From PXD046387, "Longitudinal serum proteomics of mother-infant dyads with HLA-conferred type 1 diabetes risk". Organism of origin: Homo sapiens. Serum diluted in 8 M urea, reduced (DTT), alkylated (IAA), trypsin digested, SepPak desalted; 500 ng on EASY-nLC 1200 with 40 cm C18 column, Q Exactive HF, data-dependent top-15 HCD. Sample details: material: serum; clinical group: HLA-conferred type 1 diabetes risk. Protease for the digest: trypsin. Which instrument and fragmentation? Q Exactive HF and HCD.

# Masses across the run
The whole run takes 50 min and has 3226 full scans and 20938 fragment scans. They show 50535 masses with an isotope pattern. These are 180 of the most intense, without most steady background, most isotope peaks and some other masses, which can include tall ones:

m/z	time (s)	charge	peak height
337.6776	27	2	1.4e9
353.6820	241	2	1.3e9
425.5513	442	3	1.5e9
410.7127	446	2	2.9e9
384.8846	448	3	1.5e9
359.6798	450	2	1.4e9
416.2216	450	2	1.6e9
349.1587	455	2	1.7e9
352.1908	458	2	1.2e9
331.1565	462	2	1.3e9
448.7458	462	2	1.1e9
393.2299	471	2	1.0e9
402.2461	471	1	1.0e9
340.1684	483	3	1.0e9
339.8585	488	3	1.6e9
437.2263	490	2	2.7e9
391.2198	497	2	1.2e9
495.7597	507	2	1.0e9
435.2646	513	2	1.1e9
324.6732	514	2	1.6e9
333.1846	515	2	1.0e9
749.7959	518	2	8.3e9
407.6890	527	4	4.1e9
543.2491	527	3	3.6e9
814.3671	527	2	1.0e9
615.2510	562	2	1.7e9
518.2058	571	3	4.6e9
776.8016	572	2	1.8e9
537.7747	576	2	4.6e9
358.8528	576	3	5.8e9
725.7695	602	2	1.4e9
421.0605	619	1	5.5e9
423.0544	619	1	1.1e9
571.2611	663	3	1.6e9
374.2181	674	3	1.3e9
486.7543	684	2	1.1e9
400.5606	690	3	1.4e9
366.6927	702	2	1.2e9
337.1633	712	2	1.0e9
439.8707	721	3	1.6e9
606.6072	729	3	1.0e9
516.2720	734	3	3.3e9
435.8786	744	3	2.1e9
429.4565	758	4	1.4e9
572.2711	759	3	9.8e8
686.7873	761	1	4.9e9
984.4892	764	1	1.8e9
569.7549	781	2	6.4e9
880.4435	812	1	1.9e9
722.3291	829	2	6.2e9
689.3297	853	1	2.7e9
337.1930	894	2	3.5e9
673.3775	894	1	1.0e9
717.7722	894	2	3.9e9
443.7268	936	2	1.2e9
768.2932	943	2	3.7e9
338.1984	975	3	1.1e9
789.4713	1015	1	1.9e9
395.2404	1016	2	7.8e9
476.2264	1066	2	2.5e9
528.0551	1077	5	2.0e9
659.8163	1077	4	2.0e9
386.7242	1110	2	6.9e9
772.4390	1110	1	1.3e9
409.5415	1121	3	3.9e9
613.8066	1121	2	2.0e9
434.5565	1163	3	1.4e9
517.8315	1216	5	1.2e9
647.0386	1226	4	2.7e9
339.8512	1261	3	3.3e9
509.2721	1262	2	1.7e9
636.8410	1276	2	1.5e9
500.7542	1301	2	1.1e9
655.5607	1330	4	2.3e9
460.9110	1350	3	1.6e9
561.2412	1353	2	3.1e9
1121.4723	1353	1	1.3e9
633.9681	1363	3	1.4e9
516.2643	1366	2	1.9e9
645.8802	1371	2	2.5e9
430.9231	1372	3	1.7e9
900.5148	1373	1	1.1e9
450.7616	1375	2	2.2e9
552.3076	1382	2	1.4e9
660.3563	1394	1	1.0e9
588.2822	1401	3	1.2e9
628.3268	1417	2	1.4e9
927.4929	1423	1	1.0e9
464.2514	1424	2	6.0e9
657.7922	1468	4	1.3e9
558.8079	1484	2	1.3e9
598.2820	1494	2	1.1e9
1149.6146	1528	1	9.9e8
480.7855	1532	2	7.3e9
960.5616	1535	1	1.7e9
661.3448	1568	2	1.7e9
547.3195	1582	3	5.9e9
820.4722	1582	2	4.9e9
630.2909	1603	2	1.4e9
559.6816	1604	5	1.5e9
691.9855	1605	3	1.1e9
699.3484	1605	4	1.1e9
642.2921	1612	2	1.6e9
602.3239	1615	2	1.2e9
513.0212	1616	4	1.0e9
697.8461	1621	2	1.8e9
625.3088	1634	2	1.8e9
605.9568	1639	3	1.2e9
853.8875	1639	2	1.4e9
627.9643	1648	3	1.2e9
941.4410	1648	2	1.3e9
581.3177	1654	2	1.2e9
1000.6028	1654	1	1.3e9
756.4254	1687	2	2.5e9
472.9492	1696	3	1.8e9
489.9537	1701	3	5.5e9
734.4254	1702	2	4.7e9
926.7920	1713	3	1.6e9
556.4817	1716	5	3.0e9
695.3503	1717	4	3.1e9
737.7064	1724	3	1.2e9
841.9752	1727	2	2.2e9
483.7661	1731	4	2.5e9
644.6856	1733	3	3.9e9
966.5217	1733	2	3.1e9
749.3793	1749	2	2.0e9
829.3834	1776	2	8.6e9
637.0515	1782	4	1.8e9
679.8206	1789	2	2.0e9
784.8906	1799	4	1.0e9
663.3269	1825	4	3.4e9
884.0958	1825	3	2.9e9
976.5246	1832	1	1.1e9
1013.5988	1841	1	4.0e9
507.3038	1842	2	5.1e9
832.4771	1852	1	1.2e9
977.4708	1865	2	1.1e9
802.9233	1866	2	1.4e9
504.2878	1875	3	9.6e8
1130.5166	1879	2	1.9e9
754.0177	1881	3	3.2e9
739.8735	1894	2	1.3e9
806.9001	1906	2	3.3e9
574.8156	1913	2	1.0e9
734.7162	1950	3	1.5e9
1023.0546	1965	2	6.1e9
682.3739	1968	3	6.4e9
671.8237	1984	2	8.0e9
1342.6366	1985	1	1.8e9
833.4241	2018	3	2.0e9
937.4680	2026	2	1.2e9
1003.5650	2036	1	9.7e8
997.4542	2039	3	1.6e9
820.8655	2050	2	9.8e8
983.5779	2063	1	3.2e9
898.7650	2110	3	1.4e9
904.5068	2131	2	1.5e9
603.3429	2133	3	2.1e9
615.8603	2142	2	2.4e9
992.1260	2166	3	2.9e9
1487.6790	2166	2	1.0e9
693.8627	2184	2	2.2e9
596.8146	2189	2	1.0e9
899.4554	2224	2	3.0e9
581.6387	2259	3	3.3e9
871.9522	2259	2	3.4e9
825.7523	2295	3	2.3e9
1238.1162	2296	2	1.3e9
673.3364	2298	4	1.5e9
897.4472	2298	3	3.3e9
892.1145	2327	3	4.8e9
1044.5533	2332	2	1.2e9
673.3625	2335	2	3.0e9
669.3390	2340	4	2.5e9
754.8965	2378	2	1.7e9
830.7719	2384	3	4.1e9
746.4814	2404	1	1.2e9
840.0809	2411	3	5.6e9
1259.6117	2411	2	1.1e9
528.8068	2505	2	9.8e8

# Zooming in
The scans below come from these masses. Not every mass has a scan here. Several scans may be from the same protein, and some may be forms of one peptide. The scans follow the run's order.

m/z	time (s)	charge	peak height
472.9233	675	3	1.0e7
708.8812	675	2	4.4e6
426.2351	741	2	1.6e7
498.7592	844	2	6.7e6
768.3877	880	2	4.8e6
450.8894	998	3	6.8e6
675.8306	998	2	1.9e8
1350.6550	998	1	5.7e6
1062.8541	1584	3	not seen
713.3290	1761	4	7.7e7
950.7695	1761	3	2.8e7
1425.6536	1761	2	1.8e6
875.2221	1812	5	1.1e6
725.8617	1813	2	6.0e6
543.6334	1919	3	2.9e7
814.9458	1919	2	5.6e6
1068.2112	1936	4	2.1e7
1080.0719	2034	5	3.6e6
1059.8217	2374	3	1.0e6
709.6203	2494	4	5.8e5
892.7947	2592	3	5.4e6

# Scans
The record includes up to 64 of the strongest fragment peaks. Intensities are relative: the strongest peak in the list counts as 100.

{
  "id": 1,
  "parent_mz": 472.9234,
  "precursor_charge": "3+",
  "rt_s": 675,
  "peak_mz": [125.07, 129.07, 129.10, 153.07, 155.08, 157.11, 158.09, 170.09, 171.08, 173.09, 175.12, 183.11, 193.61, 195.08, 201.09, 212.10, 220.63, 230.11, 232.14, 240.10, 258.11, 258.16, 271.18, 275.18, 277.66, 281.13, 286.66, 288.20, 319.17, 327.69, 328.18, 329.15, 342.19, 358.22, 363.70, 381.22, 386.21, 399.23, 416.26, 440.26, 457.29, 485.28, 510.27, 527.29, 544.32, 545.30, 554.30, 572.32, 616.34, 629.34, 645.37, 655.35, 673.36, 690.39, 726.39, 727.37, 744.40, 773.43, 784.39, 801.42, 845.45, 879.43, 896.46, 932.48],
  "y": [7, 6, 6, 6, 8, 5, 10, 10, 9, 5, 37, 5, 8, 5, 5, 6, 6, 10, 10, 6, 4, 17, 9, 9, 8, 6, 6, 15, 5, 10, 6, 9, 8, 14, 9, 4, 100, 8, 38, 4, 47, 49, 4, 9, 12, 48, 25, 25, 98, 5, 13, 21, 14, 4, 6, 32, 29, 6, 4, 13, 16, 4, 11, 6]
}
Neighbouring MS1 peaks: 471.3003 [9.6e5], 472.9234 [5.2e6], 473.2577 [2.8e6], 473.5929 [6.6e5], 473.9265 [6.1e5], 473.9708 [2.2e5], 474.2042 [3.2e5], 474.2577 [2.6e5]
Matches:
1. RTQVSTQAEQLR [99%]
Interpreted peaks:
157.11: y1-H2O
158.09: y1-NH3
173.09: AE-CO internal
175.12: y1
193.61: b3++
201.09: AE internal
212.10: TQ-H2O internal
230.11: TQ internal
240.10: EQ-H2O internal
258.11: EQ internal
258.16: b2
271.18: y2-NH3
277.66: b5-H2O++
286.66: b5++
288.20: y2
328.18: b6-H2O++
329.15: QAE internal
358.22: a3
363.70: y6-H2O++
386.21: b3
399.23: y3-NH3
416.26: y3
457.29: a4
485.28: b4
527.29: y4-H2O
544.32: a5
545.30: y4
554.30: b5-H2O
572.32: b5
616.34: y5
645.37: a6
655.35: b6-H2O
673.36: b6
726.39: y6-H2O
727.37: y6-NH3
744.40: y6
773.43: a7
784.39: b7-NH3
801.42: b7
845.45: y7
932.48: y8

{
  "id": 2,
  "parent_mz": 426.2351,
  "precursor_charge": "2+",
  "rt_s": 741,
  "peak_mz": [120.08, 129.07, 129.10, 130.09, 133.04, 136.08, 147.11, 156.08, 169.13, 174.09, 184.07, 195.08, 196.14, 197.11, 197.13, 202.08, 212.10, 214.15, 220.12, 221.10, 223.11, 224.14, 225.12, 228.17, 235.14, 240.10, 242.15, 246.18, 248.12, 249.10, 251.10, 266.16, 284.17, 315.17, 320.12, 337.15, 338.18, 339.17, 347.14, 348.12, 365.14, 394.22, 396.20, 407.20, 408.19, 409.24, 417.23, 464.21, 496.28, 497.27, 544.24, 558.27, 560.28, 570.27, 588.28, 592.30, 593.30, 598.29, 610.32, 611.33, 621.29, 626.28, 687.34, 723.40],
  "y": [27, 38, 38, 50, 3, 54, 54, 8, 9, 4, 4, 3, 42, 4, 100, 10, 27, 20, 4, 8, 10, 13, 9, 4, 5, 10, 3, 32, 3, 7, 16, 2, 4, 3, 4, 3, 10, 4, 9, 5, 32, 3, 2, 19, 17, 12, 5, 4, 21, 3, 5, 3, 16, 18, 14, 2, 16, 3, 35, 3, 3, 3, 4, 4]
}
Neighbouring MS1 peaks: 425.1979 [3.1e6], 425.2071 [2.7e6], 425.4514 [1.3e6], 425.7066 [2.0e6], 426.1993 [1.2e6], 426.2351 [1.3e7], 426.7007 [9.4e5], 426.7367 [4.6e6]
Matches:
1. QINSYVK [99%]
Interpreted peaks:
129.10: y1-H2O
130.09: y1-NH3
136.08: Y immonium
147.11: y1
214.15: a2
224.14: b2-H2O
225.12: b2-NH3
228.17: y2-H2O
242.15: b2
246.18: y2
315.17: INS internal
338.18: b3-H2O
339.17: b3-NH3
347.14: NSY-H2O internal
365.14: NSY internal
409.24: y3
417.23: parent-H2O++
464.21: NSYV internal
496.28: y4
588.28: b5-H2O
593.30: y5-NH3
610.32: y5
687.34: b6-H2O
723.40: y6

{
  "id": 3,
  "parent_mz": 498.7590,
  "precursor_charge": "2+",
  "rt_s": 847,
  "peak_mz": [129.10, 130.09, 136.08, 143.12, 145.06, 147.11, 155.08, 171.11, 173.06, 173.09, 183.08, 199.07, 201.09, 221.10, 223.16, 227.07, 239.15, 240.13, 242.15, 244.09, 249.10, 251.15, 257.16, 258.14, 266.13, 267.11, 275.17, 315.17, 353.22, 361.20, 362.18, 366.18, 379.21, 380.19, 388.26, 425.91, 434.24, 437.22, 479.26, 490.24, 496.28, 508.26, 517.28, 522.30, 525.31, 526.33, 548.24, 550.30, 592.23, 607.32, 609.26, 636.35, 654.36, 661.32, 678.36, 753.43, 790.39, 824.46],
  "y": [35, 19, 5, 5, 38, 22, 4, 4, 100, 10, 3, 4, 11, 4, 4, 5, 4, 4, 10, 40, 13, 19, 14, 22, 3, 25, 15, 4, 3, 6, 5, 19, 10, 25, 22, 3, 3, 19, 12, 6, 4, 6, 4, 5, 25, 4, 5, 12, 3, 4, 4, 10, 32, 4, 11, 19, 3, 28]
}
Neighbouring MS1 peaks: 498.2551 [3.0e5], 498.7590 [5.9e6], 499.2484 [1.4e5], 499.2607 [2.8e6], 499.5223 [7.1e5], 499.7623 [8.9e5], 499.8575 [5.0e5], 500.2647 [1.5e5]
Matches:
1. [+43.0058]-EAVEHLQK [90%]
Interpreted peaks:
129.10: y1-H2O
130.09: y1-NH3
143.12: AV-CO internal
145.06: a1
147.11: y1
171.11: AV internal
173.06: b1
223.16: HL-CO internal
242.15: LQ internal
244.09: b2
249.10: EH-H2O internal
251.15: HL internal
257.16: y2-H2O
258.14: y2-NH3
267.11: EH internal
275.17: y2
315.17: a3
362.18: EHL-H2O internal
366.18: VEH internal
379.21: HLQ internal
380.19: EHL internal
388.26: y3
437.22: AVEH internal
479.26: VEHL internal
525.31: y4
609.26: b5
636.35: y5-H2O
654.36: y5
753.43: y6
824.46: y7

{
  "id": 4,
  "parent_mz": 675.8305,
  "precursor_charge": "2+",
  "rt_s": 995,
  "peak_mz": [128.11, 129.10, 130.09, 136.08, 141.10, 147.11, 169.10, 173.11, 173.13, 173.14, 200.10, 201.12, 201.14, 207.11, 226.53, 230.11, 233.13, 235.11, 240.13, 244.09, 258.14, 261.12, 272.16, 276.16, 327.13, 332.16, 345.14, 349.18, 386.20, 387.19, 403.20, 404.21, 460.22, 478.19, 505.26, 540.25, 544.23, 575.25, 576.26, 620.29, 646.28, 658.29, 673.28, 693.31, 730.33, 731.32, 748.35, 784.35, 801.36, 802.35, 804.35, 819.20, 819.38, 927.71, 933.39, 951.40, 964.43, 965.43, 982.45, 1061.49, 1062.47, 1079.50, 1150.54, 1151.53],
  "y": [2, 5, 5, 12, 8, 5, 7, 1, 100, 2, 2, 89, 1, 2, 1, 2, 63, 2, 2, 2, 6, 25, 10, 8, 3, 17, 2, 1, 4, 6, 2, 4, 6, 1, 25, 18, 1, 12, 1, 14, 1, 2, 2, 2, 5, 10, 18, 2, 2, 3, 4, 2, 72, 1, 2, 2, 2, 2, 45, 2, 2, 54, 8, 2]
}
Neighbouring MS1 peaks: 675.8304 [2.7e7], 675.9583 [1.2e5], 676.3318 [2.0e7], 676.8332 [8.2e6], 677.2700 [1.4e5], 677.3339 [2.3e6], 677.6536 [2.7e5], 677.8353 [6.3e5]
Matches:
1. SLAPYAQDTQEK [99%]
Interpreted peaks:
129.10: y1-H2O
130.09: y1-NH3
136.08: Y immonium
141.10: AP-CO internal
147.11: y1
169.10: AP internal
173.13: a2
200.10: AQ internal
201.12: b2
207.11: YA-CO internal
230.11: TQ internal
233.13: PY-CO internal
235.11: YA internal
244.09: QD internal
258.14: y2-H2O
261.12: PY internal
272.16: b3
276.16: y2
327.13: QDT-H2O internal
332.16: APY internal
345.14: QDT internal
386.20: y3-H2O
387.19: y3-NH3
403.20: APYA internal
404.21: y3
460.22: PYAQ internal
478.19: YAQD internal
505.26: y4
540.25: y9++
575.25: PYAQD internal
620.29: y5
730.33: y6-H2O
731.32: y6-NH3
748.35: y6
819.38: y7
964.43: y8-H2O
965.43: y8-NH3
982.45: y8
1061.49: y9-H2O
1062.47: y9-NH3
1079.50: y9
1150.54: y10

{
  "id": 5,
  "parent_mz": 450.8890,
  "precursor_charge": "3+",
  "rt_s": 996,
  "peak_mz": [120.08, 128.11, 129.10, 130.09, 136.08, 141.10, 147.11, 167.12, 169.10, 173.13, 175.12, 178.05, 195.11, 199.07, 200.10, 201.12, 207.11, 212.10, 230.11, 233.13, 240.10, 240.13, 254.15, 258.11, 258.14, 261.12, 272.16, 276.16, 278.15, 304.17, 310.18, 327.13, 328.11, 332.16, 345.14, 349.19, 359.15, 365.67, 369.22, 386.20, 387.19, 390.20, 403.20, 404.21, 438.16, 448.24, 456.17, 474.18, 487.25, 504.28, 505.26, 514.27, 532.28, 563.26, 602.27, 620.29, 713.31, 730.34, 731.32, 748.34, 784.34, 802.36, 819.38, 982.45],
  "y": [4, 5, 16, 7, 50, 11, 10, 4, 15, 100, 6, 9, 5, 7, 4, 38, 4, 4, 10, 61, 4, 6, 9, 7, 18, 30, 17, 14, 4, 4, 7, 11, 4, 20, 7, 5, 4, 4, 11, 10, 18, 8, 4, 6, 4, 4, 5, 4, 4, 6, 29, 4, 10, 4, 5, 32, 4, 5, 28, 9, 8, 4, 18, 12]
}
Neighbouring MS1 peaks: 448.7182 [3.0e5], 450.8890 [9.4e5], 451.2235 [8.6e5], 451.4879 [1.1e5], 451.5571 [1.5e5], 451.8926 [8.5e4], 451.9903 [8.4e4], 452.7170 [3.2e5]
Same neutral mass as scan 4, at another charge and at about the same time. The peaks in common include scan 4's y1, y2, y3, y4, y5, y6, y7 and y8.
Matches:
1. SLAPYAQDTQEK [99%]
Interpreted peaks:
129.10: y1-H2O
130.09: y1-NH3
136.08: Y immonium
141.10: AP-CO internal
147.11: y1
169.10: AP internal
173.13: a2
200.10: AQ internal
201.12: b2
212.10: TQ-H2O internal
230.11: TQ internal
233.13: PY-CO internal
240.10: QE-H2O internal
254.15: b3-H2O
258.11: QE internal
258.14: y2-H2O
261.12: PY internal
272.16: b3
276.16: y2
327.13: QDT-H2O internal
332.16: APY internal
345.14: QDT internal
359.15: TQE internal
365.67: y6-H2O++
369.22: b4
386.20: y3-H2O
387.19: y3-NH3
403.20: APYA internal
404.21: y3
474.18: DTQE internal
487.25: y4-H2O
504.28: a5
505.26: y4
514.27: b5-H2O
532.28: b5
602.27: y5-H2O
620.29: y5
730.34: y6-H2O
731.32: y6-NH3
748.34: y6
802.36: y7-NH3
819.38: y7
982.45: y8

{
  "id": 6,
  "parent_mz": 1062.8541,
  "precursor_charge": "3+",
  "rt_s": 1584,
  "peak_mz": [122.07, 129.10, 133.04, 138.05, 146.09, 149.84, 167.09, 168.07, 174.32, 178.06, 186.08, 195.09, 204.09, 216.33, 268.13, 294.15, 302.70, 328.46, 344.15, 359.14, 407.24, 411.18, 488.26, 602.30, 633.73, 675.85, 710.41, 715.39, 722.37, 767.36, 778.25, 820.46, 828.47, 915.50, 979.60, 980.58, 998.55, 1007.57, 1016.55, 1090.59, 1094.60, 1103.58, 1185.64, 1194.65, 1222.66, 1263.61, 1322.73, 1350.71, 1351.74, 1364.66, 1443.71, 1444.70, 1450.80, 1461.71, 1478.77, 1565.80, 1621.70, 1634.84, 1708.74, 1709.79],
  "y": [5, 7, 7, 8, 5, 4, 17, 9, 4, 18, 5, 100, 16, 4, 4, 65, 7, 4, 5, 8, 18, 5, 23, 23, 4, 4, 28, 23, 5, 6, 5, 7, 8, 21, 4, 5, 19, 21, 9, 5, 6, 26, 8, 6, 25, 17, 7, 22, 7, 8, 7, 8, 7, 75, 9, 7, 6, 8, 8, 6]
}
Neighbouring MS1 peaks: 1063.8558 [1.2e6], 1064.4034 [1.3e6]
Matches:
1. GHVLFRPTVSQQQSC[+57.0215]PTC[+57.0215]STSLLNGHFK [99%]
Interpreted peaks:
129.10: y1-H2O
133.04: C(cam) immonium
167.09: a2
195.09: b2
294.15: b3
344.15: SQQ internal
359.14: C[+57.0215]PT internal
407.24: b4
488.26: y4
602.30: y5
710.41: b6
715.39: y6
828.47: y7
915.50: y8
998.55: y9-H2O
1007.57: b9
1016.55: y9
1094.60: b10
1103.58: y10
1222.66: b11
1263.61: y11
1322.73: a12
1350.71: b12
1364.66: y12
1443.71: y13-H2O
1444.70: y13-NH3
1461.71: y13
1478.77: b13
1565.80: b14

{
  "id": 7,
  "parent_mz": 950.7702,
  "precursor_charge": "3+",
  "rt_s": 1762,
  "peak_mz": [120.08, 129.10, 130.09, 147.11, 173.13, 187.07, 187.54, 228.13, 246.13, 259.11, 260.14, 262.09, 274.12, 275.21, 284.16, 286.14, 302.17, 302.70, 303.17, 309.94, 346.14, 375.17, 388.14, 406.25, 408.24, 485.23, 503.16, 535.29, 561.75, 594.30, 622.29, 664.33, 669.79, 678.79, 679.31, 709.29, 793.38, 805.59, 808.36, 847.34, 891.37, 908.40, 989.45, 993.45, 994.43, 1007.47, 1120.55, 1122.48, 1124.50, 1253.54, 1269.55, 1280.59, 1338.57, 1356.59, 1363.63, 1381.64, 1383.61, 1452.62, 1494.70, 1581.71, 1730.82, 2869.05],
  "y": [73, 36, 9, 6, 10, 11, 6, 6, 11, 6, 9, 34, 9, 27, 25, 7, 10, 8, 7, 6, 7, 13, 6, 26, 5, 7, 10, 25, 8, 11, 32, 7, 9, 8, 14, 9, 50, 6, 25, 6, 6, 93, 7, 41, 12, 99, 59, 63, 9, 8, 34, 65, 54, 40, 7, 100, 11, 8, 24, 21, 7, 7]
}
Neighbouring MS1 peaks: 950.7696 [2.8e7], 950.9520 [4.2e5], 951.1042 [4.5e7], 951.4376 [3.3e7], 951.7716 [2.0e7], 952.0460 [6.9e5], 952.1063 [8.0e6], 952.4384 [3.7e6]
Matches:
1. ADVQAHGEGQEFSITC[+57.0215]LVDEEEMKK [99%]
Interpreted peaks:
120.08: F immonium
129.10: y1-H2O
130.09: y1-NH3
147.11: y1
187.07: b2
228.13: VQ internal
246.13: C[+57.0215]L-CO internal
260.14: MK internal
262.09: TC[+57.0215] internal
274.12: C[+57.0215]L internal
275.21: y2
284.16: SIT-H2O internal
286.14: b3
302.17: SIT internal
375.17: ITC[+57.0215] internal
388.14: EEE internal
406.25: y3
485.23: b5
503.16: DEEE internal
535.29: y4
561.75: b11++
594.30: a6
622.29: b6
664.33: y5
669.79: b13-H2O++
678.79: b13++
679.31: b7
793.38: y6
808.36: b8
891.37: y7-NH3
908.40: y7
989.45: y8-H2O
993.45: b10
1007.47: y8
1120.55: y9
1122.48: b11
1269.55: b12
1280.59: y10
1338.57: b13-H2O
1356.59: b13
1363.63: y11-H2O
1381.64: y11
1452.62: b14-NH3
1494.70: y12

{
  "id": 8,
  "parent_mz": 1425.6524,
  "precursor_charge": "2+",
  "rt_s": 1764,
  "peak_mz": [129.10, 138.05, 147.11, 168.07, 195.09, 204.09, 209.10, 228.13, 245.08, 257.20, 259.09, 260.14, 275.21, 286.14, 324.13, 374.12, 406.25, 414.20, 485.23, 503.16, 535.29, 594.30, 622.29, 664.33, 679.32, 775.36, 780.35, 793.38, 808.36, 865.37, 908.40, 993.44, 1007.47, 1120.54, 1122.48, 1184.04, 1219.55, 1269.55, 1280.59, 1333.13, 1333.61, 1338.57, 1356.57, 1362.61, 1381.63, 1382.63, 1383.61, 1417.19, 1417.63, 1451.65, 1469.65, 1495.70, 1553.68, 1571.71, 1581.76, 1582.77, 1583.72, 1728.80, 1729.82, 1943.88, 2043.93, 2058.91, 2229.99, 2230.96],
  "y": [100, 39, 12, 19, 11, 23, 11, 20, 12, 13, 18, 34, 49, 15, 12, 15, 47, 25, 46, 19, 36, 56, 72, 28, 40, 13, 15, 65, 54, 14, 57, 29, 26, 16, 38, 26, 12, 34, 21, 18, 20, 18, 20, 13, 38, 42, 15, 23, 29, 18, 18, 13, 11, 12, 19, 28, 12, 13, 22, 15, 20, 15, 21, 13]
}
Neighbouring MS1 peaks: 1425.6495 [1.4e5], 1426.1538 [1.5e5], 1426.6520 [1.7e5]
Same neutral mass as scan 7, at another charge and at about the same time. Recurring here: that scan's y4, y5, y6, y7, y8, y9, y10 and y11.
Matches:
1. ADVQAHGEGQEFSITC[+57.0215]LVDEEEMKK [99%]
Interpreted peaks:
129.10: y1-H2O
147.11: y1
195.09: HG internal
209.10: AH internal
228.13: VQ internal
245.08: DE internal
257.20: y2-H2O
259.09: EE internal
260.14: MK internal
275.21: y2
286.14: b3
324.13: HGE internal
374.12: DEE internal
406.25: y3
414.20: b4
485.23: b5
503.16: DEEE internal
535.29: y4
594.30: a6
622.29: b6
664.33: y5
679.32: b7
775.36: y6-H2O
793.38: y6
808.36: b8
865.37: b9
908.40: y7
993.44: b10
1007.47: y8
1120.54: y9
1122.48: b11
1269.55: b12
1280.59: y10
1338.57: b13-H2O
1356.57: b13
1381.63: y11
1382.63: y11 iso1
1451.65: b14-H2O
1469.65: b14
1553.68: b15-NH3
1581.76: y13
1582.77: y13 iso1
1728.80: y14

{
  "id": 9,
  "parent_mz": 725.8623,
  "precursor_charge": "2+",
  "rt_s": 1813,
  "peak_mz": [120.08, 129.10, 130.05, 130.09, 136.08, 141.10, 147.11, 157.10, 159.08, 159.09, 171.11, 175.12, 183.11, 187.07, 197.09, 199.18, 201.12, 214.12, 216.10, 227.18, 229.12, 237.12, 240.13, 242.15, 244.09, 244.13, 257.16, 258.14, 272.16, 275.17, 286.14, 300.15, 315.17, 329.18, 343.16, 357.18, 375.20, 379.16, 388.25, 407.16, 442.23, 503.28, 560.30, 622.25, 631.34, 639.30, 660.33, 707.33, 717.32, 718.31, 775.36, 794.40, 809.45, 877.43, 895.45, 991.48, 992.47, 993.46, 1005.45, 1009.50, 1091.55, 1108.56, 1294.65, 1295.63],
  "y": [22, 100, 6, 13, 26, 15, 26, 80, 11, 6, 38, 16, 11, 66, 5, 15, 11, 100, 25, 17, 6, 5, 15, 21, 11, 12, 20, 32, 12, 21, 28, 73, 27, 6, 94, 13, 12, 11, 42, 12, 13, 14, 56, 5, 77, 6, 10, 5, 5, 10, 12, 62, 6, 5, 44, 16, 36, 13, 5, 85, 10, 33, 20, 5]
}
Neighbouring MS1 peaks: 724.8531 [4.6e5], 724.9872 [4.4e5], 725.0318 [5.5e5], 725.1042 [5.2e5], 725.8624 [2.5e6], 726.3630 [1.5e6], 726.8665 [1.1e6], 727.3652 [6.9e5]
Matches:
1. [+43.0058]-LGEVNTYAGDLQK [90%]
Interpreted peaks:
129.10: a1
130.09: y1-NH3
136.08: Y immonium
147.11: y1
157.10: b1
159.08: GE-CO internal
187.07: GE internal
201.12: EV-CO internal
214.12: b2
216.10: NT internal
229.12: EV internal
242.15: LQ internal
244.09: AGD internal
257.16: y2-H2O
258.14: y2-NH3
275.17: y2
286.14: GEV internal
315.17: a3
343.16: b3
357.18: DLQ internal
379.16: NTY internal
388.25: y3
407.16: YAGD internal
442.23: b4
503.28: y4
560.30: y5
631.34: y6
794.40: y7
895.45: y8
991.48: y9-H2O
992.47: y9-NH3
1009.50: y9
1091.55: y10-NH3
1108.56: y10

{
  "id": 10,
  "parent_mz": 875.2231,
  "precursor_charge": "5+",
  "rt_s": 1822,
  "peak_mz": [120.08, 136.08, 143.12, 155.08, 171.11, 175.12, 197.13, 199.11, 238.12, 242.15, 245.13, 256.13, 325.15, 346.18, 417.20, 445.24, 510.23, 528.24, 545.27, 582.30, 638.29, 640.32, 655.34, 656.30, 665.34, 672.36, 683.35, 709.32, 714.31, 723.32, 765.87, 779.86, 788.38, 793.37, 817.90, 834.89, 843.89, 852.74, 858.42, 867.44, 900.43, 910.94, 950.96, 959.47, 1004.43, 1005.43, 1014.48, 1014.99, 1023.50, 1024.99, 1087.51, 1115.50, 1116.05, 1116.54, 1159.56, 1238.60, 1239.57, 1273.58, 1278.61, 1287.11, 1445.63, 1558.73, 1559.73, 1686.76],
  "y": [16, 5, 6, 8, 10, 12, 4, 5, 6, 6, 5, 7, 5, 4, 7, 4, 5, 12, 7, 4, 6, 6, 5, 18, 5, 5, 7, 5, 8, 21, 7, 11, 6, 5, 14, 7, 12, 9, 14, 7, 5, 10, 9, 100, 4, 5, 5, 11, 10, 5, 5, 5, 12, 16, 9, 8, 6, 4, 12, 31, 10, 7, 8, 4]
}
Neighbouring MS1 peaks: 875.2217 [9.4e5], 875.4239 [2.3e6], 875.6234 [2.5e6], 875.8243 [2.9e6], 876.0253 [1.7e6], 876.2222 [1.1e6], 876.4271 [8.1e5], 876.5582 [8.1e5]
Matches:
1. TPFVTHPGYDTGN[+0.9840]GIQLPGTSGQQPSVGQQMIFEEHGFRR [90%]
Interpreted peaks:
120.08: F immonium
136.08: Y immonium
155.08: PG internal
171.11: a2
175.12: y1
199.11: b2
238.12: PGT-H2O internal
242.15: IQ internal
245.13: PF internal
256.13: PGT internal
346.18: b3
445.24: b4
528.24: PGTSGQ internal
582.30: PFVTH internal
655.34: y5-NH3
665.34: b6-H2O
672.36: y5
683.35: b6
714.31: b14-H2O++
723.32: b14++
779.86: b15++
817.90: y13++
834.89: b16-H2O++
843.89: b16++
858.42: y23+++
867.44: y14++
900.43: b17++
910.94: y15++
950.96: y16-NH3++
959.47: y16++
1014.99: y17-NH3++
1023.50: y17++
1115.50: b10
1116.05: y19++
1159.56: y20++
1238.60: y22++
1273.58: b12
1278.61: y23-NH3++
1287.11: y23++
1445.63: b14
1558.73: b15
1559.73: y12-H2O
1686.76: b16

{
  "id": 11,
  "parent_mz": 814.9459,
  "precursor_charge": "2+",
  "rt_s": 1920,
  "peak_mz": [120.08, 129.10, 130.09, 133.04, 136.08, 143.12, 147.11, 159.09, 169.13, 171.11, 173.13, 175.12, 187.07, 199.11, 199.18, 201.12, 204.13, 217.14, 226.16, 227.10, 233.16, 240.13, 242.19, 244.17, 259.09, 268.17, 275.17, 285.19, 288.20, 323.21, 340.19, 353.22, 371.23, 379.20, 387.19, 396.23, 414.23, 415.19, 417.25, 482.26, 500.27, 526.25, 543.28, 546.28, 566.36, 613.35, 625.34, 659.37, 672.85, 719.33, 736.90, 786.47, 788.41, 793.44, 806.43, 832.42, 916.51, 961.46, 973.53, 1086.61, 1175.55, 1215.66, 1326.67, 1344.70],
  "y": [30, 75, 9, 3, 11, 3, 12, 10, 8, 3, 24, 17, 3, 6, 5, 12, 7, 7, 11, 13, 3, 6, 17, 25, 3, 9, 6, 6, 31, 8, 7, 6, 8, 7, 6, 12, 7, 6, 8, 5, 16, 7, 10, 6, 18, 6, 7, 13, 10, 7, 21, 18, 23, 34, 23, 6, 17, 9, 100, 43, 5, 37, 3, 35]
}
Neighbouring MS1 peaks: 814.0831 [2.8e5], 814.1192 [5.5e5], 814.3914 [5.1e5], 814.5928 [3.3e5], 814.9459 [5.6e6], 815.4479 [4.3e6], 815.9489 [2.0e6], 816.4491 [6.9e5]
Matches:
1. [+43.0058]-LKEEIGKELEELR [85%]
Interpreted peaks:
129.10: a1
143.12: IG-CO internal
171.11: IG internal
175.12: y1
259.09: EE internal
268.17: b2-NH3
285.19: b2
288.20: y2
353.22: KEL-H2O internal
371.23: KEL internal
387.19: KEE internal
396.23: b3-H2O
414.23: b3
417.25: y3
500.27: KEEI internal
526.25: b4-NH3
543.28: b4
546.28: y4
659.37: y5
672.85: y11++
736.90: y12++
788.41: y6
806.43: parent-NH3++
916.51: y7
973.53: y8
1086.61: y9
1215.66: y10
1344.70: y11

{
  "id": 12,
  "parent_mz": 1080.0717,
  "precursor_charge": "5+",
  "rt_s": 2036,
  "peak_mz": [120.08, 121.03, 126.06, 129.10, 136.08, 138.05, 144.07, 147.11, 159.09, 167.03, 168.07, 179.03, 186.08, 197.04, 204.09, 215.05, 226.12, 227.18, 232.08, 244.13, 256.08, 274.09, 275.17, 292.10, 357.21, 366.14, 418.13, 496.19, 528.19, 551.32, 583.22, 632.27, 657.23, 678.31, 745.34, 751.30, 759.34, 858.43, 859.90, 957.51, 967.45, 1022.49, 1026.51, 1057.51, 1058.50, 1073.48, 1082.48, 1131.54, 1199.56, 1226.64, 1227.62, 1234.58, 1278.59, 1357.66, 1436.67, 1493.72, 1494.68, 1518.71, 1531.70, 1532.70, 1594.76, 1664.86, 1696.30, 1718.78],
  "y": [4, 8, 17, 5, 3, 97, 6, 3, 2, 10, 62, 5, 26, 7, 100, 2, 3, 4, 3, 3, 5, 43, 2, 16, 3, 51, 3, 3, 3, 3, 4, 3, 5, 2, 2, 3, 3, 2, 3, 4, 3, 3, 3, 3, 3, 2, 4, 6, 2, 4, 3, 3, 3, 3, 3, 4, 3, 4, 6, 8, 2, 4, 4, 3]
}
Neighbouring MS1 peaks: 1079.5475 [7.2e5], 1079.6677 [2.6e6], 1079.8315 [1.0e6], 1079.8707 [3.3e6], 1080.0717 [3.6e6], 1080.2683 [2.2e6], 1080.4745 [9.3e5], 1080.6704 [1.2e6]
Matches: no confident match

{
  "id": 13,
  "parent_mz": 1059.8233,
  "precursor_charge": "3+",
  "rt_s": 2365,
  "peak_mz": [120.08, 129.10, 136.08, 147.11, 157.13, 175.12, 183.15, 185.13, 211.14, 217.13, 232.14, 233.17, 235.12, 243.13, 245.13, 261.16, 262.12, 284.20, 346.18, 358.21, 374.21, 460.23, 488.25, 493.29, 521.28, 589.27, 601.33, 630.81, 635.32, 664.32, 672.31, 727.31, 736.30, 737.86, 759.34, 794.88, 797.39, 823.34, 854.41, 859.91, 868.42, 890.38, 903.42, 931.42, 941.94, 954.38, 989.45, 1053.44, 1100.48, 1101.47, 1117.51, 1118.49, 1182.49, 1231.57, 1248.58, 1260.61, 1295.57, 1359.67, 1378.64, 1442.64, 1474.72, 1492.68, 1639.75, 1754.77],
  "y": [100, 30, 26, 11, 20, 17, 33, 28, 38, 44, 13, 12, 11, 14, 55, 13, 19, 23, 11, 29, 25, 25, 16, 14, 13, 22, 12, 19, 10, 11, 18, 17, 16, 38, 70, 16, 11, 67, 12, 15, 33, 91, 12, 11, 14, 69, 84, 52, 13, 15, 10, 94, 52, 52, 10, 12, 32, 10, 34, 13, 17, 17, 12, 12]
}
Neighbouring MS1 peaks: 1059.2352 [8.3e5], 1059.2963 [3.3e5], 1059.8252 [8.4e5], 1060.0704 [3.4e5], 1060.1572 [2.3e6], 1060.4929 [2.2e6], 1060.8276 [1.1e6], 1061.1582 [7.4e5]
Matches:
1. FPLYNLGFGHNVDFNFLEVMSM[+15.9949]ENNGR [99%]
Interpreted peaks:
120.08: F immonium
136.08: Y immonium
175.12: y1
183.15: PL-CO internal
211.14: PL internal
217.13: a2
232.14: y2
233.17: FL-CO internal
243.13: LE internal
245.13: b2
261.16: FL internal
262.12: FN internal
346.18: y3
358.21: b3
374.21: PLY internal
460.23: y4
488.25: PLYN internal
521.28: b4
589.27: y5
601.33: PLYNL internal
630.81: b11++
635.32: b5
672.31: y6-CH4SO
736.30: y6
737.86: b13++
759.34: y7-CH4SO
823.34: y7
859.91: b15-NH3++
868.42: b15++
890.38: y8-CH4SO
941.94: b16++
954.38: y8
989.45: y9-CH4SO
1053.44: y9
1118.49: y10-CH4SO
1182.49: y10
1231.57: y11-CH4SO
1260.61: b11
1295.57: y11
1359.67: b12
1378.64: y12-CH4SO
1442.64: y12
1474.72: b13
1492.68: y13-CH4SO
1639.75: y14-CH4SO
1754.77: y15-CH4SO

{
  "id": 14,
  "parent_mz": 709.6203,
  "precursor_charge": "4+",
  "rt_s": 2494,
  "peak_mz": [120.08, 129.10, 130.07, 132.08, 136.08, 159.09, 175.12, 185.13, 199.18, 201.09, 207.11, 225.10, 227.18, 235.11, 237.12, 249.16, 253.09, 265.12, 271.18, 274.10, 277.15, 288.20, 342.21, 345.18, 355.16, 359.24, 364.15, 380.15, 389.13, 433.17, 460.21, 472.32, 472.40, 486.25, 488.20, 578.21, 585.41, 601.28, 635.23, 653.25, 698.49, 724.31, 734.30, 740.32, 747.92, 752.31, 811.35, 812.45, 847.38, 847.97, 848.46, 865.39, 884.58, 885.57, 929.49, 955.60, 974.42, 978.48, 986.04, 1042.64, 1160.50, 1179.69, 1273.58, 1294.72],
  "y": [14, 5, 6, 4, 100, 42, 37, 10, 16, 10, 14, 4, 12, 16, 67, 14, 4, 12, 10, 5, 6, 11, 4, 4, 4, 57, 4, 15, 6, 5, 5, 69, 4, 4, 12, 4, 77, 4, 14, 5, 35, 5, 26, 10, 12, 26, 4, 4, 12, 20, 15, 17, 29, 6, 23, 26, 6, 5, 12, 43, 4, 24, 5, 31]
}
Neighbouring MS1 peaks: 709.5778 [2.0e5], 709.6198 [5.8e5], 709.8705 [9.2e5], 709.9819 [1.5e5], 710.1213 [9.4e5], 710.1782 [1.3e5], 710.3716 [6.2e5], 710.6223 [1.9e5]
Matches:
1. TYDSEGVILYAESIDHSAWLLIALR [99%]
Interpreted peaks:
136.08: Y immonium
159.09: W immonium
175.12: y1
185.13: IA internal
199.18: IL-CO internal
201.09: AE internal
207.11: YA-CO internal
225.10: HS internal
227.18: IL internal
235.11: YA internal
237.12: a2
249.16: LY-CO internal
253.09: DH internal
265.12: b2
271.18: y2-NH3
274.10: SEG internal
277.15: LY internal
288.20: y2
342.21: y3-NH3
359.24: y3
364.15: YAE internal
380.15: b3
472.32: y4
578.21: b5-H2O
585.41: y5
635.23: b6-H2O
698.49: y6
734.30: b7-H2O
747.92: y13++
752.31: b7
812.45: y14++
847.38: b8-H2O
847.97: y15++
865.39: b8
884.58: y7
929.49: y16++
955.60: y8
978.48: b9
986.04: y17++
1042.64: y9
1179.69: y10
1294.72: y11

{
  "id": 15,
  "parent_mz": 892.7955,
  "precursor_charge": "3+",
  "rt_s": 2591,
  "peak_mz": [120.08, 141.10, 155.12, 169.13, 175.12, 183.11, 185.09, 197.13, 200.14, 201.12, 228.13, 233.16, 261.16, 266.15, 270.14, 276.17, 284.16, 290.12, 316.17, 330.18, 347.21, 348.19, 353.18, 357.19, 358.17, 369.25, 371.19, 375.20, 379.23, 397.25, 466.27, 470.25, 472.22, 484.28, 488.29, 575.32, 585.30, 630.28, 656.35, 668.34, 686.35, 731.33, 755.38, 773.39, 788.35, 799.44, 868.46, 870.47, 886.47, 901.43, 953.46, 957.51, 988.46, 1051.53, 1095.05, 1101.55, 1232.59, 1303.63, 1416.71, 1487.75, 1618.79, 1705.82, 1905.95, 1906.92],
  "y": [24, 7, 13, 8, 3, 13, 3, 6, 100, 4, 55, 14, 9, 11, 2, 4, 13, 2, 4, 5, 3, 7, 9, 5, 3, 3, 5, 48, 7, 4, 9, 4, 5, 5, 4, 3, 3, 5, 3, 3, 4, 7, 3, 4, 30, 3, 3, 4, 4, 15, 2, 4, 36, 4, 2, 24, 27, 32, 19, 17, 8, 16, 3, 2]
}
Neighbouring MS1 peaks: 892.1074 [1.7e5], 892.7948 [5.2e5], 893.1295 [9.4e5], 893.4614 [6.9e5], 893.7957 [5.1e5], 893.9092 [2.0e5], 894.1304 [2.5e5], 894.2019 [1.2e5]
Matches:
1. NIFISPVSISMALAMLSLGTC[+57.0215]GHTR [99%]
Interpreted peaks:
120.08: F immonium
169.13: PV-CO internal
175.12: y1
183.11: IS-H2O internal
185.09: SP internal
197.13: PV internal
200.14: a2
201.12: IS internal
228.13: b2
233.16: IF-CO internal
261.16: IF internal
266.15: SPV-H2O internal
276.17: y2
284.16: SPV internal
290.12: SMA internal
316.17: MAL internal
330.18: FIS-H2O internal
347.21: a3
348.19: FIS internal
357.19: b3-H2O
358.17: b3-NH3
371.19: SPVS internal
375.20: b3
397.25: ISPV internal
470.25: y4
484.28: PVSIS internal
488.29: b4
575.32: b5
630.28: y5
731.33: y6
788.35: y7
901.43: y8
953.46: y18++
988.46: y9
1051.53: y20++
1095.05: y21++
1101.55: y10
1232.59: y11
1303.63: y12
1416.71: y13
1487.75: y14
1618.79: y15
1705.82: y16
1905.95: y18

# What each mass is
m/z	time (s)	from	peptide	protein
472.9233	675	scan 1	RTQVSTQAEQLR	APOA4
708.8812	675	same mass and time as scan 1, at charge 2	RTQVSTQAEQLR	APOA4
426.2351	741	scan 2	QINSYVK	SERPINA6
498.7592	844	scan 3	[+43.0058]-EAVEHLQK	APOA4
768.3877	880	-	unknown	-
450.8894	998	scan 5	SLAPYAQDTQEK	APOA4
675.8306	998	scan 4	SLAPYAQDTQEK	APOA4
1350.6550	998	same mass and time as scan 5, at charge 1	SLAPYAQDTQEK	APOA4
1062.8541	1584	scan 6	GHVLFRPTVSQQQSC[+57.0215]PTC[+57.0215]STSLLNGHFK	ITIH1
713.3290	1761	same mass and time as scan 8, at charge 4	ADVQAHGEGQEFSITC[+57.0215]LVDEEEMKK	ITIH1
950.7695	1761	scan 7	ADVQAHGEGQEFSITC[+57.0215]LVDEEEMKK	ITIH1
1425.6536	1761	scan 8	ADVQAHGEGQEFSITC[+57.0215]LVDEEEMKK	ITIH1
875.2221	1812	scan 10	TPFVTHPGYDTGN[+0.9840]GIQLPGTSGQQPSVGQQMIFEEHGFRR	FN1
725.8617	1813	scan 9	[+43.0058]-LGEVNTYAGDLQK	APOA4
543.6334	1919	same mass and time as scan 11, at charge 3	[+43.0058]-LKEEIGKELEELR	APOA4
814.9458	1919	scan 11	[+43.0058]-LKEEIGKELEELR	APOA4
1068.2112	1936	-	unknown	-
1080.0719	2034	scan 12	unknown	-
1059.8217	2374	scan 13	FPLYNLGFGHNVDFNFLEVMSM[+15.9949]ENNGR	ITIH1
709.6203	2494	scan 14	TYDSEGVILYAESIDHSAWLLIALR	PROS1
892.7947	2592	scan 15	NIFISPVSISMALAMLSLGTC[+57.0215]GHTR	SERPINA6

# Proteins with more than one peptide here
- Scans 1, 3, 4, 5, 9 and 11: 5 peptides of Apolipoprotein A-IV (APOA4, P06727). These scans cover residues 44-51, 66-78, 98-110, 143-154 and 222-233 of its 396 residues.
- Scans 2 and 15: 2 peptides of Corticosteroid-binding globulin (SERPINA6, P08185). These scans cover residues 62-86 and 169-175 of its 405 residues.
- Scans 6, 7, 8 and 13: 3 peptides of Inter-alpha-trypsin inhibitor heavy chain H1 (ITIH1, P19827). These scans cover residues 230-257, 428-454 and 525-549 of its 911 residues.